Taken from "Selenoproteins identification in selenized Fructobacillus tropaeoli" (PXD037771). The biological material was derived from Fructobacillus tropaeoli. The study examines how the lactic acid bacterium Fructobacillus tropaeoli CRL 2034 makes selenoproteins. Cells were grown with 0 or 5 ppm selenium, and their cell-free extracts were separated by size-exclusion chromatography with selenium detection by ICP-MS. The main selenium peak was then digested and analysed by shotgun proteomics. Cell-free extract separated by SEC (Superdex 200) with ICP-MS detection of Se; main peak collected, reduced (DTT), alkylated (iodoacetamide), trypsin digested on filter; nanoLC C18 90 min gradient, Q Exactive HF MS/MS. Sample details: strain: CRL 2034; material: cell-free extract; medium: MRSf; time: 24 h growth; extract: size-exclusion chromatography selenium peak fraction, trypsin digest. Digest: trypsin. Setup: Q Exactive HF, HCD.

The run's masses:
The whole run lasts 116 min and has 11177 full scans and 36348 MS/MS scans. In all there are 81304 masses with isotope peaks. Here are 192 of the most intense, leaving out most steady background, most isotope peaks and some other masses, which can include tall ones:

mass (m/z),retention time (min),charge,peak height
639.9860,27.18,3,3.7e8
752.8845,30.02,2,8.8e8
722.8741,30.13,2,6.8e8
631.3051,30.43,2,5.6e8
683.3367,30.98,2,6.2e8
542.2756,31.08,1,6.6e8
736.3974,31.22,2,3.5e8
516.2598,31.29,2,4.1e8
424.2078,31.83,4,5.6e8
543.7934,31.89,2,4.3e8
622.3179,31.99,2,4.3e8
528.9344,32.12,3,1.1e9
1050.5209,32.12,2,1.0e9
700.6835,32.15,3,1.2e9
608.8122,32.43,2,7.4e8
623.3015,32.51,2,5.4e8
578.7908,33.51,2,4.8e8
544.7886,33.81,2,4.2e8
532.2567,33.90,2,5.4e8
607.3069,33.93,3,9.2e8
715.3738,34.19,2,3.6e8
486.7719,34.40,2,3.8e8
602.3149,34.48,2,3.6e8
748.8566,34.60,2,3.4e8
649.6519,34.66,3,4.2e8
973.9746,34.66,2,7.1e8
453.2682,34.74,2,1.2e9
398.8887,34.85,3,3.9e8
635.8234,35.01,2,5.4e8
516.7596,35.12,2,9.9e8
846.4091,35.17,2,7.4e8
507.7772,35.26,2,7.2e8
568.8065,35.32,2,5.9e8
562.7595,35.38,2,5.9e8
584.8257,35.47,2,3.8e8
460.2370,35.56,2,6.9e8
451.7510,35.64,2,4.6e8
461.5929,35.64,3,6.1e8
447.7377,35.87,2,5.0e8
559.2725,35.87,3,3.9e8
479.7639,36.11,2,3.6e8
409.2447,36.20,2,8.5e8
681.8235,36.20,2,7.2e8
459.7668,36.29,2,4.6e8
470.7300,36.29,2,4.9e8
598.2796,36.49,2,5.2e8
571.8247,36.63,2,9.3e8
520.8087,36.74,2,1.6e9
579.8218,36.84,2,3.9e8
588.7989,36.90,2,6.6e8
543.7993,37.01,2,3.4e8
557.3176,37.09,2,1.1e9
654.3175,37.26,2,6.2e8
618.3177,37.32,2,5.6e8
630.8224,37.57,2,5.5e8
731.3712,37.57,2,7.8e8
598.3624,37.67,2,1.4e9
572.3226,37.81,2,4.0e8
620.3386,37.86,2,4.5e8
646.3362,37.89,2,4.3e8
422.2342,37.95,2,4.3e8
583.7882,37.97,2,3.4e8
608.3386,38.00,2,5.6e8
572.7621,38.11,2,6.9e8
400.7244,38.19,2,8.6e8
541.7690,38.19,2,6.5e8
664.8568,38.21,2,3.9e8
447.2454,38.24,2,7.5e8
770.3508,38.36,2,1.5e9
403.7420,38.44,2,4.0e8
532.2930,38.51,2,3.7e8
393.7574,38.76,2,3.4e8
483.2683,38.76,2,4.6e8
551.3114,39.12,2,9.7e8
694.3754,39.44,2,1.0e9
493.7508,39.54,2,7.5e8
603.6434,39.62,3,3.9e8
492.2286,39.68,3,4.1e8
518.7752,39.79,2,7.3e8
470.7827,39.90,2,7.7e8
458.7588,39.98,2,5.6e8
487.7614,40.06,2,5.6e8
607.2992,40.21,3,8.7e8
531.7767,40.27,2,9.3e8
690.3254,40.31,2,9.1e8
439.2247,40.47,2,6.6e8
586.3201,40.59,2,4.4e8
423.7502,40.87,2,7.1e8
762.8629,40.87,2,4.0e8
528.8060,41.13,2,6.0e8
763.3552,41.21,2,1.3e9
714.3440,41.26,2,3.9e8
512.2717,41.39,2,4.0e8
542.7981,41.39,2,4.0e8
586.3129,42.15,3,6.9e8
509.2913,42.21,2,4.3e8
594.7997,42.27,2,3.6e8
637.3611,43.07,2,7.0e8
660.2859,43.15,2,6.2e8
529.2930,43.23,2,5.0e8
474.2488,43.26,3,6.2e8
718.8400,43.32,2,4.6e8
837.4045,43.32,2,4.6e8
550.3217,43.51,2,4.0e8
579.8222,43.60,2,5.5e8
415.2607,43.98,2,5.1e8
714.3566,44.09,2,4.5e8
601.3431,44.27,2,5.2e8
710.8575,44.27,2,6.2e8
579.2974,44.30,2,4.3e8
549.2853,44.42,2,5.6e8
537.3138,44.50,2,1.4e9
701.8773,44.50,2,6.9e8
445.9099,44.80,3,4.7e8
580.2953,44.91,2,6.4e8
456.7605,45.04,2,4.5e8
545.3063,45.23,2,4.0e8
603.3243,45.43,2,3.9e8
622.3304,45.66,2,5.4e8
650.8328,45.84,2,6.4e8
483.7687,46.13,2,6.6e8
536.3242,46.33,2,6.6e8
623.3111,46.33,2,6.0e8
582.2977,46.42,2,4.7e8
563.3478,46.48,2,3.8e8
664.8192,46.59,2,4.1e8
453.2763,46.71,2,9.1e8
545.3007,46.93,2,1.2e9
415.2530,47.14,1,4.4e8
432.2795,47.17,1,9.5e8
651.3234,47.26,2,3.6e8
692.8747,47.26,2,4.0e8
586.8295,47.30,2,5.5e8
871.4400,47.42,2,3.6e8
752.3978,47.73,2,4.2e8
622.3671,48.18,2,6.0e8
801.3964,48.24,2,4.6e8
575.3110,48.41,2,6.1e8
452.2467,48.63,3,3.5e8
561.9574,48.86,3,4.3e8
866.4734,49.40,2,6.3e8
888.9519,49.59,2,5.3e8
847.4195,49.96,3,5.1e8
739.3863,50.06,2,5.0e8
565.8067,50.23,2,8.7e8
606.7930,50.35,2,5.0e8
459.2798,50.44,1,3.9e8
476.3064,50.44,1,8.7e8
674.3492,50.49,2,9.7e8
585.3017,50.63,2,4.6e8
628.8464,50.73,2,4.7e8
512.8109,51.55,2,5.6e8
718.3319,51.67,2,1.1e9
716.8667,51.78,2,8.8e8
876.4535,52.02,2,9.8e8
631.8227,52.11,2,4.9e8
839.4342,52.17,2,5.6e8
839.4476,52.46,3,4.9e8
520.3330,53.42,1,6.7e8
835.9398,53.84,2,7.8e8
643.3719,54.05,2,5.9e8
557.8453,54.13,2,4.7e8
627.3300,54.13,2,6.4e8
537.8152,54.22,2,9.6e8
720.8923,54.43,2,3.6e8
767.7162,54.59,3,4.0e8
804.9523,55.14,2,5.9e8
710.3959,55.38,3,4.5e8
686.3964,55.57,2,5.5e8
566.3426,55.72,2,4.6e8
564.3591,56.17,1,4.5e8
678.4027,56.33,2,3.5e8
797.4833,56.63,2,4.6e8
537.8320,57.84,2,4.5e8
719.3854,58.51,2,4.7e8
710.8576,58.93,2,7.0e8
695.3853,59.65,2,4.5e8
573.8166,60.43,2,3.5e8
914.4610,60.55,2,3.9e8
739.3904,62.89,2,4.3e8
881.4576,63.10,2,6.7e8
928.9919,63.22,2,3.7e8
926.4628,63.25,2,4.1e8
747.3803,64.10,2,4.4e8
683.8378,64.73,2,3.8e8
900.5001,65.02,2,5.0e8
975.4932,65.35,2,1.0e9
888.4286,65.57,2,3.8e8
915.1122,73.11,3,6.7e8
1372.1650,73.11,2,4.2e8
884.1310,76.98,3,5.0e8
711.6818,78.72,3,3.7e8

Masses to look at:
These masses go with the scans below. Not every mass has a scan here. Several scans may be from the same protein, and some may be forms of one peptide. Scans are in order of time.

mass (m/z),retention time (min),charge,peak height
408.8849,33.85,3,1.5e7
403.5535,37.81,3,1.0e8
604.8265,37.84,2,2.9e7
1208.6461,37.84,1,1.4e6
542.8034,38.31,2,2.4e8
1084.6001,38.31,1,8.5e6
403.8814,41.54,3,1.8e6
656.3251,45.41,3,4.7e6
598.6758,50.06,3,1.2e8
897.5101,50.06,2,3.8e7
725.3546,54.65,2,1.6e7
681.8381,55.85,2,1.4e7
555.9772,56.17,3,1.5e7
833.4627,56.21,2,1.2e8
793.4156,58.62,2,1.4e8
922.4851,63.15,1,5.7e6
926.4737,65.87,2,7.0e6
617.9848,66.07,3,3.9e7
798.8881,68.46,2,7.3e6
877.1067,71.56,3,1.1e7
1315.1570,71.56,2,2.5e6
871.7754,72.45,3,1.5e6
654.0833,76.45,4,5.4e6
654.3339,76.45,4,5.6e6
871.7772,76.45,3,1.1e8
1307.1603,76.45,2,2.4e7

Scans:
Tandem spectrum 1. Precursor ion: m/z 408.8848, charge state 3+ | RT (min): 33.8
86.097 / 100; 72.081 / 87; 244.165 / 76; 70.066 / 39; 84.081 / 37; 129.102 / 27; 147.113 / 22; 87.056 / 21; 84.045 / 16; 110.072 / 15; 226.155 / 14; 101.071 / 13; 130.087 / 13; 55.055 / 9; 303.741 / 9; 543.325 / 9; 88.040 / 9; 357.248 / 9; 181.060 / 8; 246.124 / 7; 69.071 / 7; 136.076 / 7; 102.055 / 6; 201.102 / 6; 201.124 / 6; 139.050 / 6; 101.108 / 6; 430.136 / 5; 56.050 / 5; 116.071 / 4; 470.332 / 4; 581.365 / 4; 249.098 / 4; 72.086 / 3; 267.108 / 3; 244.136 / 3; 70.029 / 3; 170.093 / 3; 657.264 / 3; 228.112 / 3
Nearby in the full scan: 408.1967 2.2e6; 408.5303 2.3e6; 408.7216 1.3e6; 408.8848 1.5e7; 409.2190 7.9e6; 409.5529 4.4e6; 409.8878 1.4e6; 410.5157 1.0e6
Match: NM[+15.9949]EHVQIIPK
Chance of being right: 90%
Source protein: Pyruvate kinase (FTRO_0020520, A0A3F3GXP2)
Peak labels:
147.113 → y1 +K
244.165 → y2 +P
357.248 → y3 +I
470.332 → y4 +I
129.102 → y1-H2O
130.087 → y1-NH3
226.155 → y2-H2O
581.365 → y5-NH3
87.056 → a1
249.098 → int(EH-H2O)
267.108 → int(EH)
70.066 → imm(P)
72.081 → imm(V)
84.045 → imm(E-H2O)
84.081 → imm(K-NH3)
86.097 → imm(L/I)
101.071 → imm(Q)
101.108 → imm(K)
102.055 → imm(E)
110.072 → imm(H)

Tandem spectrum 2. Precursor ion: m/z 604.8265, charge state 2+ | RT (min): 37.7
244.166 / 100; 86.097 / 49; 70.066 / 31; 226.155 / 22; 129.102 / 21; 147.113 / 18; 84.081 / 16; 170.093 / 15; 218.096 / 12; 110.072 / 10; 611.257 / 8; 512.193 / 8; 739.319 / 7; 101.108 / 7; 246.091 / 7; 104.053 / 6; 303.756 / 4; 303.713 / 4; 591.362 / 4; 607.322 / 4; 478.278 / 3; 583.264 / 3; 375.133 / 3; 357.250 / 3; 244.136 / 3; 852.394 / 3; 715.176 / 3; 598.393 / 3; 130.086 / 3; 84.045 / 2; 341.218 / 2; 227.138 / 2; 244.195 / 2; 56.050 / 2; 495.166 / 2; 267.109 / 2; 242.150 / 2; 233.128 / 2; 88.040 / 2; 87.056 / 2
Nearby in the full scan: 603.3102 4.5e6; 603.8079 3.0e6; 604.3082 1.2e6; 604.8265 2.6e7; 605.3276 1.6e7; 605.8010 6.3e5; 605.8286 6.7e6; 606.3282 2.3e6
Compared with scan 1, the neutral mass is about 15.99 Da lighter. The peaks in common include that scan's y1, y2 and y3.
Match: NMEHVQIIPK
Chance of being right: 99%
Source protein: Pyruvate kinase (FTRO_0020520, A0A3F3GXP2)
Peak labels:
147.113 → y1 +K
244.166 → y2 +P
357.250 → y3 +I
598.393 → y5 +QI
246.091 → b2 +NM
375.133 → b3 +E
512.193 → b4 +H
611.257 → b5 +V
739.319 → b6 +Q
129.102 → y1-H2O
130.086 → y1-NH3
226.155 → y2-H2O
227.138 → y2-NH3
495.166 → b4-NH3
87.056 → a1
218.096 → a2
583.264 → a5
242.150 → int(QI)
267.109 → int(EH)
341.218 → int(VQI)
478.278 → int(HVQI)
70.066 → imm(P)
84.045 → imm(E-H2O)
84.081 → imm(K-NH3)
86.097 → imm(L/I)
101.108 → imm(K)
104.053 → imm(M)
110.072 → imm(H)

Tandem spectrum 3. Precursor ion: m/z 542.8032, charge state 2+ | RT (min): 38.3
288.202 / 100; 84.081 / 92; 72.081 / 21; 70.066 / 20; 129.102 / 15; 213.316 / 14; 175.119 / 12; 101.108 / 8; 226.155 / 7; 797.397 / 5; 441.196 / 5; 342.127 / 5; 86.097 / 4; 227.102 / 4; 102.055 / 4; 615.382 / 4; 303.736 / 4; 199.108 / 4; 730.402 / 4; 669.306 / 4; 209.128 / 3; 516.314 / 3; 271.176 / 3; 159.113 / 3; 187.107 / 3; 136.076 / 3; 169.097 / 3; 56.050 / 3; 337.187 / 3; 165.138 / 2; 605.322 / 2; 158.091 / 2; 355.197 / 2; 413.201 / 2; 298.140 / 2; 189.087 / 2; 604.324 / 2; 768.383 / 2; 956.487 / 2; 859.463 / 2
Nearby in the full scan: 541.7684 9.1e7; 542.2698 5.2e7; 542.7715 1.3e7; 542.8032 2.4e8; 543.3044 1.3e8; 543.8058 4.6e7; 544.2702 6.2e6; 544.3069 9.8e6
Match: KPEDVLDIR
Chance of being right: 99%
Source protein: Pyruvate kinase (FTRO_0020520, A0A3F3GXP2)
Peak labels:
175.119 → y1 +R
288.202 → y2 +I
516.314 → y4 +LD
615.382 → y5 +V
730.402 → y6 +D
859.463 → y7 +E
226.155 → b2 +KP
355.197 → b3 +E
797.397 → b7
158.091 → y1-NH3
271.176 → y2-NH3
209.128 → b2-NH3
337.187 → b3-H2O
227.102 → b4-NH3 2+
101.108 → a1
342.127 → int(PED)
441.196 → int(PEDV)
669.306 → int(PEDVLD)
70.066 → imm(P)
72.081 → imm(V)
84.081 → imm(K-NH3)
86.097 → imm(L/I)
102.055 → imm(E)

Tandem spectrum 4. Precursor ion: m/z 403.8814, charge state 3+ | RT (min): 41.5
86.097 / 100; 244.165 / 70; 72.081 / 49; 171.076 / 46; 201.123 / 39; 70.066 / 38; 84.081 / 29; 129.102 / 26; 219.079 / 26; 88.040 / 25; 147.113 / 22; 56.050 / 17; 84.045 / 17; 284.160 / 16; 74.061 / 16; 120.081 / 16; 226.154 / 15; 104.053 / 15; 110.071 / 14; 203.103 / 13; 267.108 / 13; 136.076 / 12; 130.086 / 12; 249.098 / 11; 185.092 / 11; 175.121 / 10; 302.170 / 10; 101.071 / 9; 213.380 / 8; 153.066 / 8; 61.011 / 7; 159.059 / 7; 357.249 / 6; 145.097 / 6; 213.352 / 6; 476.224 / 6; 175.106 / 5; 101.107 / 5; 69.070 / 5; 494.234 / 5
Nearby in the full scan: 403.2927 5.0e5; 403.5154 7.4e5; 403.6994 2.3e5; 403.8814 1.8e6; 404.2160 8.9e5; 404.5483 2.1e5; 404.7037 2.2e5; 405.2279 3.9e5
Match: no confident match

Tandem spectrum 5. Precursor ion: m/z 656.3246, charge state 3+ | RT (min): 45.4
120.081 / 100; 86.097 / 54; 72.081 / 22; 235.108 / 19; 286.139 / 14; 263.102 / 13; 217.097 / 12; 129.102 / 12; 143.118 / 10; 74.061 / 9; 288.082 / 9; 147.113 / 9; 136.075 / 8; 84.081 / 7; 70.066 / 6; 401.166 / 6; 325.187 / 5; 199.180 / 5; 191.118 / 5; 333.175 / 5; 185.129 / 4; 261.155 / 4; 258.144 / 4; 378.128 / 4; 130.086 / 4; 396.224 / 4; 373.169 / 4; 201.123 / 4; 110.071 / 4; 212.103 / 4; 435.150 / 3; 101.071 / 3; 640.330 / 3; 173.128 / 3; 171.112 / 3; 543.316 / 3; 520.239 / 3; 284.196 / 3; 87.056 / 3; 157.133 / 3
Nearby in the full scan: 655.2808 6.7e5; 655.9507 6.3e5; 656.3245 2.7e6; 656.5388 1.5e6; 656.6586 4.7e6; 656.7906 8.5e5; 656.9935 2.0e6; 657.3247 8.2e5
Match: FDDGLLATTVTEKDEANK
Chance of being right: 50%
Runners-up: anything else 50%
Source protein: Pyruvate kinase (FTRO_0020520, A0A3F3GXP2), if the peptide is right
Peak labels:
147.113 → y1 +K
74.061 → y1 2+
261.155 → y2 +N
263.102 → b2 +FD
378.128 → b3 +D
435.150 → b4 +G
129.102 → y1-H2O
130.086 → y1-NH3
235.108 → a2
143.118 → int(GL-CO)
157.133 → int(LA-CO)
171.112 → int(GL)
173.128 → int(TV-CO)
185.129 → int(LA)
201.123 → int(TV)
258.144 → int(EK)
284.196 → int(GLL)
286.139 → int(DGL)
288.082 → int(DDG)
373.169 → int(EKD)
401.166 → int(DDGL)
72.081 → imm(V)
84.081 → imm(K-NH3)
86.097 → imm(L/I)
87.056 → imm(N)
120.081 → imm(F)

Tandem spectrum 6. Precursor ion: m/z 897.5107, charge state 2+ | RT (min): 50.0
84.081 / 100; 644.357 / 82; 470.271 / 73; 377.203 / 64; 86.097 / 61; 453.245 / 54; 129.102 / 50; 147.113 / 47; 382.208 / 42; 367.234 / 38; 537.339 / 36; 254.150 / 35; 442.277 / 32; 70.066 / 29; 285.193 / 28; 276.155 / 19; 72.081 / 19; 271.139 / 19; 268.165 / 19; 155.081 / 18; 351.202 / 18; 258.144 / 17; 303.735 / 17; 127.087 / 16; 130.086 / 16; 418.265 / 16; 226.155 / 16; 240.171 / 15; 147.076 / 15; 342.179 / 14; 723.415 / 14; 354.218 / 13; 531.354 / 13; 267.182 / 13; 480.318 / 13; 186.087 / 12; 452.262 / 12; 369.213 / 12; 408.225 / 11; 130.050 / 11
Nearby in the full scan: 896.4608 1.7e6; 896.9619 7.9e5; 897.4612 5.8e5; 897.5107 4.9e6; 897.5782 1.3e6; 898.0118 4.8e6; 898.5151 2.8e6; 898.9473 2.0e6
Match: KGVNAPGVSINLPGITEK
Chance of being right: 90%
Source protein: Pyruvate kinase (FTRO_0020520, A0A3F3GXP2)
Peak labels:
147.113 → y1 +K
276.155 → y2 +E
377.203 → y3 +T
644.357 → y6 +PGI
285.193 → b3 +KGV
470.271 → b5 +NA
723.415 → b8 +PGV
129.102 → y1-H2O
130.086 → y1-NH3
258.144 → y2-H2O
267.182 → b3-H2O
268.165 → b3-NH3
382.208 → b4-NH3
452.262 → b5-H2O
453.245 → b5-NH3
442.277 → a5
127.087 → int(PG-CO)
155.081 → int(PG)
186.087 → int(NA)
254.150 → int(PGV)
271.139 → int(GVN)
342.179 → int(GVNA)
369.213 → int(PGIT)
70.066 → imm(P)
72.081 → imm(V)
84.081 → imm(K-NH3)
86.097 → imm(L/I)

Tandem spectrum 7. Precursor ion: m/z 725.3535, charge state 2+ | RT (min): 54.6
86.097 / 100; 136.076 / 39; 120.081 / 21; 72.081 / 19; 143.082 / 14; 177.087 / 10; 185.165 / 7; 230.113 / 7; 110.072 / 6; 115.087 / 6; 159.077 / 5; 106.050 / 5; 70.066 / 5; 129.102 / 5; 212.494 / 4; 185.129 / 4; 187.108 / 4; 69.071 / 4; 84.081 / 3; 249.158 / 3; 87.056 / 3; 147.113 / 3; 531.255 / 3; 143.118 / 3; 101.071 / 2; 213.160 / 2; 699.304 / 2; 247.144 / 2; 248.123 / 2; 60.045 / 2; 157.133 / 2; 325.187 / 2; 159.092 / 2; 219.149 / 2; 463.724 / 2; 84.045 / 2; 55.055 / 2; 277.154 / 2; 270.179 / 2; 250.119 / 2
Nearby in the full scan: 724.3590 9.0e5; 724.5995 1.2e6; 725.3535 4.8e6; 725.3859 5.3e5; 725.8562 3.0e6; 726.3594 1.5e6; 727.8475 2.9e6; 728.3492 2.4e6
Match: FGLDHEINYIAAS
Chance of being right: 55%
Runners-up: anything else 45%
Source protein: Pyruvate kinase (FTRO_0020520, A0A3F3GXP2), if the peptide is right
Peak labels:
106.050 → y1 +S
177.087 → y2 +A
248.123 → y3 +A
699.304 → b6
463.724 → b8 2+ +IN
159.077 → y2-H2O
230.113 → y3-H2O
115.087 → int(AA-CO)
143.082 → int(AA)
157.133 → int(IA-CO)
185.129 → int(IA)
249.158 → int(YI-CO)
277.154 → int(YI)
60.045 → imm(S)
84.045 → imm(E-H2O)
86.097 → imm(L/I)
87.056 → imm(N)
110.072 → imm(H)
120.081 → imm(F)
136.076 → imm(Y)

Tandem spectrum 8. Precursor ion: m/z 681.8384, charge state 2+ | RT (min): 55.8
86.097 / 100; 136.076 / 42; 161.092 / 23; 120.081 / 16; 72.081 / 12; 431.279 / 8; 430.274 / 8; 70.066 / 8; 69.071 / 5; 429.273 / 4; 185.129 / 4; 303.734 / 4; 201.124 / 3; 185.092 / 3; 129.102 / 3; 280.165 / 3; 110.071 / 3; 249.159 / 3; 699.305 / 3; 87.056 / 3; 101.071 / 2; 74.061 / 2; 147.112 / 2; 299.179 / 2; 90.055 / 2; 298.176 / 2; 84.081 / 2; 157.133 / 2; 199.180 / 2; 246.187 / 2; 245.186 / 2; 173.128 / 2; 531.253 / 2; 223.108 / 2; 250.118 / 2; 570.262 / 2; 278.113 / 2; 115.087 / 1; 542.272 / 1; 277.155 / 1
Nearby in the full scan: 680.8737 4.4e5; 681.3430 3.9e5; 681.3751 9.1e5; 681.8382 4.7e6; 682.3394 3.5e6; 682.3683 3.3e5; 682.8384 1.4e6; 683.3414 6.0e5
Match: FGLDHEINYIAA
Chance of being right: 25%
Runners-up: anything else 75%
Source protein: Pyruvate kinase (FTRO_0020520, A0A3F3GXP2), if the peptide is right
Peak labels:
90.055 → y1 +A
161.092 → y2 +A
570.262 → b5
699.305 → b6 +E
542.272 → a5
157.133 → int(IA-CO)
185.129 → int(IA)
249.159 → int(YI-CO)
250.118 → int(NY-CO)
277.155 → int(YI)
278.113 → int(NY)
86.097 → imm(L/I)
87.056 → imm(N)
110.071 → imm(H)
120.081 → imm(F)
136.076 → imm(Y)

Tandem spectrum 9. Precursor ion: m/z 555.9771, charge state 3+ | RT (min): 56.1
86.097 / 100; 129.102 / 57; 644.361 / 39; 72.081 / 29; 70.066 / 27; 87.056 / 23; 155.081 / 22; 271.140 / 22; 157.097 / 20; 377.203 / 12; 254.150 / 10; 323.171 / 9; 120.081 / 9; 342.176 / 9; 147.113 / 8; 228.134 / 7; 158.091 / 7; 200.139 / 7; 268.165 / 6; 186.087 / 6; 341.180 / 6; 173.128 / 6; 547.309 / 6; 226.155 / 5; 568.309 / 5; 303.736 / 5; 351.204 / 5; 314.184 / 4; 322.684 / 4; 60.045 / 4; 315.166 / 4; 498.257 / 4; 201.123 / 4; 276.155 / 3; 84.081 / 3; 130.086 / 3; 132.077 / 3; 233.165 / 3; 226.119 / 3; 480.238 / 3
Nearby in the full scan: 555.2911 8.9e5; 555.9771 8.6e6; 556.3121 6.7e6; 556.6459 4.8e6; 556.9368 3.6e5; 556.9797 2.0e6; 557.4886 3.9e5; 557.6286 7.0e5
Compared with scan 6, the neutral mass is about 128.10 Da lighter. Recurring here: that scan's y1, y2, y3 and y6. Moved by the same mass: that scan's b3 to 157.097 (b2 here), b5 to 342.176 (b4 here).
Match: GVNAPGVSINLPGITEK
Chance of being right: 99%
Source protein: Pyruvate kinase (FTRO_0020520, A0A3F3GXP2)
Peak labels:
147.113 → y1 +K
276.155 → y2 +E
377.203 → y3 +T
547.309 → y5 +GI
644.361 → y6 +P
322.684 → y6 2+
157.097 → b2 +GV
271.140 → b3 +N
342.176 → b4 +A
130.086 → y1-NH3
129.102 → a2
314.184 → a4
155.081 → int(PG)
158.091 → int(NA-CO)
173.128 → int(SI-CO)
186.087 → int(NA)
200.139 → int(IN-CO)
201.123 → int(SI)
226.119 → int(APG)
228.134 → int(IN)
254.150 → int(PGV)
268.165 → int(LPG)
315.166 → int(SIN)
341.180 → int(PGVS)
498.257 → int(PGITE)
568.309 → int(PGVSIN)
60.045 → imm(S)
70.066 → imm(P)
72.081 → imm(V)
84.081 → imm(K-NH3)
86.097 → imm(L/I)
87.056 → imm(N)

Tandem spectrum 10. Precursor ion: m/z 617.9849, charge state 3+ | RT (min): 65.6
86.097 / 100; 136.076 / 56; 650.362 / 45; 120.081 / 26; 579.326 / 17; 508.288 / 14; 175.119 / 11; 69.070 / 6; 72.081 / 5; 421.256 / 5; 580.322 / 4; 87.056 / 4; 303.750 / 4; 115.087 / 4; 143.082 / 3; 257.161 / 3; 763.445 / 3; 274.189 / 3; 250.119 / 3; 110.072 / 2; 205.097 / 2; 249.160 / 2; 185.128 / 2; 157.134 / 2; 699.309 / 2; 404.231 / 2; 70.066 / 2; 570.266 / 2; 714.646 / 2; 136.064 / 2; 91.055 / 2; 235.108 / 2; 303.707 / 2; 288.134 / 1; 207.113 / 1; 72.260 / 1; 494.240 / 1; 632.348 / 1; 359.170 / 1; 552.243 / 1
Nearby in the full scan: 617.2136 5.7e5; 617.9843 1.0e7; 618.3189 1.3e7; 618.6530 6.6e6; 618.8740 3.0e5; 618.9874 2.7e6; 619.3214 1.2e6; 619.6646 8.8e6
Match: FGLDHEINYIAASFVR
Chance of being right: 99%
Source protein: Pyruvate kinase (FTRO_0020520, A0A3F3GXP2)
Peak labels:
175.119 → y1 +R
274.189 → y2 +V
421.256 → y3 +F
508.288 → y4 +S
579.326 → y5 +A
650.362 → y6 +A
763.445 → y7 +I
205.097 → b2 +FG
570.266 → b5 +LDH
699.309 → b6 +E
257.161 → y2-NH3
404.231 → y3-NH3
632.348 → y6-H2O
115.087 → int(AA-CO)
143.082 → int(AA)
157.134 → int(IA-CO)
185.128 → int(IA)
207.113 → int(SF-CO)
235.108 → int(SF)
72.081 → imm(V)
86.097 → imm(L/I)
87.056 → imm(N)
110.072 → imm(H)
120.081 → imm(F)
136.076 → imm(Y)

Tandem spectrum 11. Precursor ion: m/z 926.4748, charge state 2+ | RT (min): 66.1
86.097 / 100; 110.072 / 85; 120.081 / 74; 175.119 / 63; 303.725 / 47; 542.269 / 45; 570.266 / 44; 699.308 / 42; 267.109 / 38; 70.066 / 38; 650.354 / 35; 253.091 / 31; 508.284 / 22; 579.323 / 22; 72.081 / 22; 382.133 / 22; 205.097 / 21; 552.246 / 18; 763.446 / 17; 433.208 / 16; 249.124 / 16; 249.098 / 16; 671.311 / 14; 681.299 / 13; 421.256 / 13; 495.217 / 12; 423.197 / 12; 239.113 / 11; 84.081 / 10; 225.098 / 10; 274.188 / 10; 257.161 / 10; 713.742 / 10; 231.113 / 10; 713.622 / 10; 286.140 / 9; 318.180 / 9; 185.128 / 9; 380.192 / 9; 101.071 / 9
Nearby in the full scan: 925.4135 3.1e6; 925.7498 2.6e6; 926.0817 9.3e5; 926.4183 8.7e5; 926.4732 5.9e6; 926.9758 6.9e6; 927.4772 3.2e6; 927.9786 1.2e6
The same neutral mass as scan 10, at another charge and at about the same time. Recurring here: that scan's b6, y1, y2, y3, y4, y5, y6 and y7.
Match: FGLDHEINYIAASFVR
Chance of being right: 99%
Source protein: Pyruvate kinase (FTRO_0020520, A0A3F3GXP2)
Peak labels:
175.119 → y1 +R
274.188 → y2 +V
421.256 → y3 +F
508.284 → y4 +S
579.323 → y5 +A
650.354 → y6 +A
763.446 → y7 +I
205.097 → b2 +FG
318.180 → b3 +L
433.208 → b4 +D
570.266 → b5 +H
699.308 → b6 +E
257.161 → y2-NH3
681.299 → b6-H2O
542.269 → a5
671.311 → a6
185.128 → int(IA)
225.098 → int(DH-CO)
239.113 → int(HE-CO)
249.098 → int(HE-H2O)
253.091 → int(DH)
267.109 → int(HE)
286.140 → int(GLD)
380.192 → int(HEI)
382.133 → int(DHE)
423.197 → int(GLDH)
495.217 → int(LDHE)
72.081 → imm(V)
86.097 → imm(L/I)
110.072 → imm(H)
120.081 → imm(F)

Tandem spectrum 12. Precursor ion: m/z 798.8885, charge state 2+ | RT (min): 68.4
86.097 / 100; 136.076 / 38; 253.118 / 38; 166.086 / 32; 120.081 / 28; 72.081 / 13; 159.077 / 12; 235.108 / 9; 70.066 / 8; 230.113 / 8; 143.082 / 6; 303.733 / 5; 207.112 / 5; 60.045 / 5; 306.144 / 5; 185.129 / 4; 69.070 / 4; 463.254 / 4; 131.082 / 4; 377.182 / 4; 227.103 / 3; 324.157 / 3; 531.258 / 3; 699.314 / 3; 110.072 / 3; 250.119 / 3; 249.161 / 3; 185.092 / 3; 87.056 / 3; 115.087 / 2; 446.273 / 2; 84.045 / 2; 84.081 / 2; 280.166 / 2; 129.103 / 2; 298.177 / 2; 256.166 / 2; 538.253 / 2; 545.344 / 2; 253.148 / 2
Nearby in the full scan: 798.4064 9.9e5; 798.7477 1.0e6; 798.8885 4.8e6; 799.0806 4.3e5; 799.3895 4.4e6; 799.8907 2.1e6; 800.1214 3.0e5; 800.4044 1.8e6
Relative to scan 10, this peptide measures about 255.17 Da lighter. The peaks in common include that scan's b6. Moved by the same mass: scan 10's y3 to 166.086 (y1 here), y4 to 253.118 (y2 here), y5 to 324.157 (y3 here).
Match: FGLDHEINYIAASF
Chance of being right: 55%
Runners-up: anything else 45%
Source protein: Pyruvate kinase (FTRO_0020520, A0A3F3GXP2), if the peptide is right
Peak labels:
166.086 → y1 +F
253.118 → y2 +S
324.157 → y3 +A
699.314 → b6
235.108 → y2-H2O
306.144 → y3-H2O
377.182 → y4-H2O
115.087 → int(AA-CO)
131.082 → int(AS-CO)
143.082 → int(AA)
159.077 → int(AS)
185.129 → int(IA)
230.113 → int(AAS)
256.166 → int(IAA)
60.045 → imm(S)
84.045 → imm(E-H2O)
86.097 → imm(L/I)
87.056 → imm(N)
110.072 → imm(H)
120.081 → imm(F)
136.076 → imm(Y)

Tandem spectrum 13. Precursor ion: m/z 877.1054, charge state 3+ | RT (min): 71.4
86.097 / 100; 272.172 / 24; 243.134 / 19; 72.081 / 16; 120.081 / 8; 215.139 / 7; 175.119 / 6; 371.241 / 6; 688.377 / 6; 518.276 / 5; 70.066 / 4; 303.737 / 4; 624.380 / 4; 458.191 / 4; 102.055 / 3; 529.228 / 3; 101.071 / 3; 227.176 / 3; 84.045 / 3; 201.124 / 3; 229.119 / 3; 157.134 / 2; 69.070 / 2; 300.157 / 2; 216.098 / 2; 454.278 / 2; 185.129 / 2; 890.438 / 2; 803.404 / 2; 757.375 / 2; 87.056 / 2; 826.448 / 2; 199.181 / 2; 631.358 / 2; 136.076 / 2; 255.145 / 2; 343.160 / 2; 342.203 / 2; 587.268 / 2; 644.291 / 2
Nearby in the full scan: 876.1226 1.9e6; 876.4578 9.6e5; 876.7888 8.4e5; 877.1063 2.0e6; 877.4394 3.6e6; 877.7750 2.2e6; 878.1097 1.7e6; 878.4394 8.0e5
Match: IESQEGIDNLDAILEVSDGLM[+15.9949]VPR
Chance of being right: 99%
Source protein: Pyruvate kinase (FTRO_0020520, A0A3F3GXP2)
Peak labels:
175.119 → y1 +R
272.172 → y2 +P
371.241 → y3 +V
518.276 → y4 +M[+15.9949]
631.358 → y5 +L
688.377 → y6 +G
803.404 → y7 +D
890.438 → y8 +S
243.134 → b2 +IE
587.268 → b5 +SQE
644.291 → b6 +G
757.375 → b7 +I
255.145 → y2-NH3
454.278 → y4-CH4SO
624.380 → y6-CH4SO
826.448 → y8-CH4SO
215.139 → a2
157.134 → int(AI-CO)
185.129 → int(AI)
199.181 → int(IL-CO)
201.124 → int(ID-CO)
216.098 → int(SQ)
227.176 → int(IL)
229.119 → int(ID)
300.157 → int(EGI)
342.203 → int(LEV)
343.160 → int(IDN)
458.191 → int(DNLD)
70.066 → imm(P)
72.081 → imm(V)
84.045 → imm(E-H2O)
86.097 → imm(L/I)
87.056 → imm(N)
101.071 → imm(Q)
102.055 → imm(E)

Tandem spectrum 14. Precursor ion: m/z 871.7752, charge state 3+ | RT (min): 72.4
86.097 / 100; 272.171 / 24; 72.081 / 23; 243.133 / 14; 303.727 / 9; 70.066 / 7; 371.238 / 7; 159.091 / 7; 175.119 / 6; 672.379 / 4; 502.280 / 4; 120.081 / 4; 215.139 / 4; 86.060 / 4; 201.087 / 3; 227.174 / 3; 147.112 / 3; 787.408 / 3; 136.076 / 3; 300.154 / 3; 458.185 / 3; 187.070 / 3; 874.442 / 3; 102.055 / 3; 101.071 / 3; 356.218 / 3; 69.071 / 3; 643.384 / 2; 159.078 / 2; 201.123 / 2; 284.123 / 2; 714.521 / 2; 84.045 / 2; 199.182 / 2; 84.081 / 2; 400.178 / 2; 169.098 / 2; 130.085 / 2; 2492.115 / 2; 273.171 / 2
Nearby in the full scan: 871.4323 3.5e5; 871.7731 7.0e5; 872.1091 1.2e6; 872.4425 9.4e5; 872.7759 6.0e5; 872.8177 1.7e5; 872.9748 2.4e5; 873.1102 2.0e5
Against scan 13, the neutral mass is about 15.99 Da lighter. The peaks in common include scan 13's b2, y1, y2 and y3. Moved by the same mass: scan 13's y4 to 502.280, y6 to 672.379, y7 to 787.408, y8 to 874.442.
Match: IESQEGIDNLDAILEVSDGLMVPR
Chance of being right: 90%
Source protein: Pyruvate kinase (FTRO_0020520, A0A3F3GXP2)
Peak labels:
175.119 → y1 +R
272.171 → y2 +P
371.238 → y3 +V
502.280 → y4 +M
672.379 → y6 +GL
787.408 → y7 +D
874.442 → y8 +S
243.133 → b2 +IE
215.139 → a2
159.078 → int(EG-CO)
187.070 → int(EG)
199.182 → int(IL-CO)
227.174 → int(IL)
300.154 → int(EGI)
356.218 → int(ILE)
400.178 → int(GIDN)
458.185 → int(DNLD)
70.066 → imm(P)
72.081 → imm(V)
84.045 → imm(E-H2O)
86.097 → imm(L/I)
101.071 → imm(Q)
102.055 → imm(E)

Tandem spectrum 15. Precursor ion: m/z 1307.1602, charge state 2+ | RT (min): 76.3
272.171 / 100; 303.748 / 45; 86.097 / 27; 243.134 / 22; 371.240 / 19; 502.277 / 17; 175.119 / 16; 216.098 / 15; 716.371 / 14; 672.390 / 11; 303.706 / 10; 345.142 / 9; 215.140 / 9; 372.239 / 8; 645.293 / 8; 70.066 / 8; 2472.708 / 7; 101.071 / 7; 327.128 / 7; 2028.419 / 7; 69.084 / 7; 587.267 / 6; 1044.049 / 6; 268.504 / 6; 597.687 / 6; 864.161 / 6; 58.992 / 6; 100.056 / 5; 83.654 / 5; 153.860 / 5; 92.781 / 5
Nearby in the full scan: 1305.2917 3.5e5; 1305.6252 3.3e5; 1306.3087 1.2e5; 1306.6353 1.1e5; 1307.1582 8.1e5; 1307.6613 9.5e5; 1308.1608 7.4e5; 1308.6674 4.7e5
The same neutral mass as scan 14, in a different charge state, but 4 min later. The peaks in common include that scan's b2, y1, y2, y3, y4 and y6.
Match: IESQEGIDNLDAILEVSDGLMVPR
Chance of being right: 90%
Source protein: Pyruvate kinase (FTRO_0020520, A0A3F3GXP2)
Peak labels:
175.119 → y1 +R
272.171 → y2 +P
371.240 → y3 +V
502.277 → y4 +M
672.390 → y6 +GL
243.134 → b2 +IE
587.267 → b5 +SQE
215.140 → a2
216.098 → int(SQ)
327.128 → int(ESQ-H2O)
345.142 → int(ESQ)
70.066 → imm(P)
86.097 → imm(L/I)
101.071 → imm(Q)

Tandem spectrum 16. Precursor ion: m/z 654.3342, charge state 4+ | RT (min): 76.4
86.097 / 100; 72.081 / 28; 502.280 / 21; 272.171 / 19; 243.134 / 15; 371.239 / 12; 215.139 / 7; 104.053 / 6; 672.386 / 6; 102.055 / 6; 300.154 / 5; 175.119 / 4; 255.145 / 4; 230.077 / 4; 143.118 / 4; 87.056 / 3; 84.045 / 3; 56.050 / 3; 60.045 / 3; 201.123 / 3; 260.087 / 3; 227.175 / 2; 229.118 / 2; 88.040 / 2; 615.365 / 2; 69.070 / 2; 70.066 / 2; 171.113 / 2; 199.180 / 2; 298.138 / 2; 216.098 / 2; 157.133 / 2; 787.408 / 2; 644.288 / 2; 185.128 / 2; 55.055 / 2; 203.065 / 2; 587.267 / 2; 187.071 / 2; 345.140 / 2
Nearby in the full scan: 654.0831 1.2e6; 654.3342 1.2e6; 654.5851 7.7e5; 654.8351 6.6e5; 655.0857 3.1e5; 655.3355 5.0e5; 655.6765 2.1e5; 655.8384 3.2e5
Match: IESQEGIDNLDAILEVSDGLMVPR isolated at M+1
Chance of being right: 90%
Source protein: Pyruvate kinase (FTRO_0020520, A0A3F3GXP2)
Peak labels:
175.119 → y1 +R
272.171 → y2 +P
371.239 → y3 +V
502.280 → y4 +M
615.365 → y5 +L
672.386 → y6 +G
787.408 → y7 +D
243.134 → b2 +IE
587.267 → b5 +SQE
644.288 → b6 +G
255.145 → y2-NH3
215.139 → a2
143.118 → int(GI-CO)
157.133 → int(AI-CO)
171.113 → int(GI)
185.128 → int(AI)
187.071 → int(EG)
199.180 → int(IL-CO)
201.123 → int(ID-CO)
203.065 → int(SD)
216.098 → int(SQ)
227.175 → int(IL)
229.118 → int(ID)
230.077 → int(DN)
260.087 → int(SDG)
300.154 → int(EGI)
345.140 → int(ESQ)
60.045 → imm(S)
70.066 → imm(P)
72.081 → imm(V)
84.045 → imm(E-H2O)
86.097 → imm(L/I)
87.056 → imm(N)
88.040 → imm(D)
102.055 → imm(E)
104.053 → imm(M)

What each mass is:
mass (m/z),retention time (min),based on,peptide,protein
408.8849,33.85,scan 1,NM[+15.9949]EHVQIIPK,Pyruvate kinase (A0A3F3GXP2)
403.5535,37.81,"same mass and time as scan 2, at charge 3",NMEHVQIIPK,Pyruvate kinase (A0A3F3GXP2)
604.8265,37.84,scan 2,NMEHVQIIPK,Pyruvate kinase (A0A3F3GXP2)
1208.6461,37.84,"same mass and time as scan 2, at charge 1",NMEHVQIIPK,Pyruvate kinase (A0A3F3GXP2)
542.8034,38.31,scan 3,KPEDVLDIR,Pyruvate kinase (A0A3F3GXP2)
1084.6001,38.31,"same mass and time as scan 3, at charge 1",KPEDVLDIR,Pyruvate kinase (A0A3F3GXP2)
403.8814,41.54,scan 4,unlabelled,-
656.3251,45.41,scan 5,FDDGLLATTVTEKDEANK (only a guess),"Pyruvate kinase (A0A3F3GXP2), if the peptide is right"
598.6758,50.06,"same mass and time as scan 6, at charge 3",KGVNAPGVSINLPGITEK,Pyruvate kinase (A0A3F3GXP2)
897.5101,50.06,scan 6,KGVNAPGVSINLPGITEK,Pyruvate kinase (A0A3F3GXP2)
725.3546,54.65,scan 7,FGLDHEINYIAAS (uncertain),"Pyruvate kinase (A0A3F3GXP2), if the peptide is right"
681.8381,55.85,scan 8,FGLDHEINYIAA (only a guess),"Pyruvate kinase (A0A3F3GXP2), if the peptide is right"
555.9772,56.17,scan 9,GVNAPGVSINLPGITEK,Pyruvate kinase (A0A3F3GXP2)
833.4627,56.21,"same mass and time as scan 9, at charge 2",GVNAPGVSINLPGITEK,Pyruvate kinase (A0A3F3GXP2)
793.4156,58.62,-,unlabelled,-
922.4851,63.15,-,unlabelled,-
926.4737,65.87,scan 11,FGLDHEINYIAASFVR,Pyruvate kinase (A0A3F3GXP2)
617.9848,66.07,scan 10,FGLDHEINYIAASFVR,Pyruvate kinase (A0A3F3GXP2)
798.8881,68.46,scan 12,FGLDHEINYIAASF (uncertain),"Pyruvate kinase (A0A3F3GXP2), if the peptide is right"
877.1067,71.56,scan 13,IESQEGIDNLDAILEVSDGLM[+15.9949]VPR,Pyruvate kinase (A0A3F3GXP2)
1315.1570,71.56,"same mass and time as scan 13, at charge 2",IESQEGIDNLDAILEVSDGLM[+15.9949]VPR,Pyruvate kinase (A0A3F3GXP2)
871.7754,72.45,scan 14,IESQEGIDNLDAILEVSDGLMVPR,Pyruvate kinase (A0A3F3GXP2)
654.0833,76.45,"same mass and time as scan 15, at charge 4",IESQEGIDNLDAILEVSDGLMVPR,Pyruvate kinase (A0A3F3GXP2)
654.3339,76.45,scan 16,IESQEGIDNLDAILEVSDGLMVPR isolated at M+1,Pyruvate kinase (A0A3F3GXP2)
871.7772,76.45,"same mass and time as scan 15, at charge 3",IESQEGIDNLDAILEVSDGLMVPR,Pyruvate kinase (A0A3F3GXP2)
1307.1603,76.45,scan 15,IESQEGIDNLDAILEVSDGLMVPR,Pyruvate kinase (A0A3F3GXP2)

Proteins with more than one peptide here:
- Scans 1, 2, 3, 6, 9, 10, 11, 13, 14, 15 and 16: 6 peptides of Pyruvate kinase (FTRO_0020520, A0A3F3GXP2). These scans cover residues 157-174, 181-205 and 212-245 of its 472 residues. Scans 5, 7, 8 and 12 may belong here too.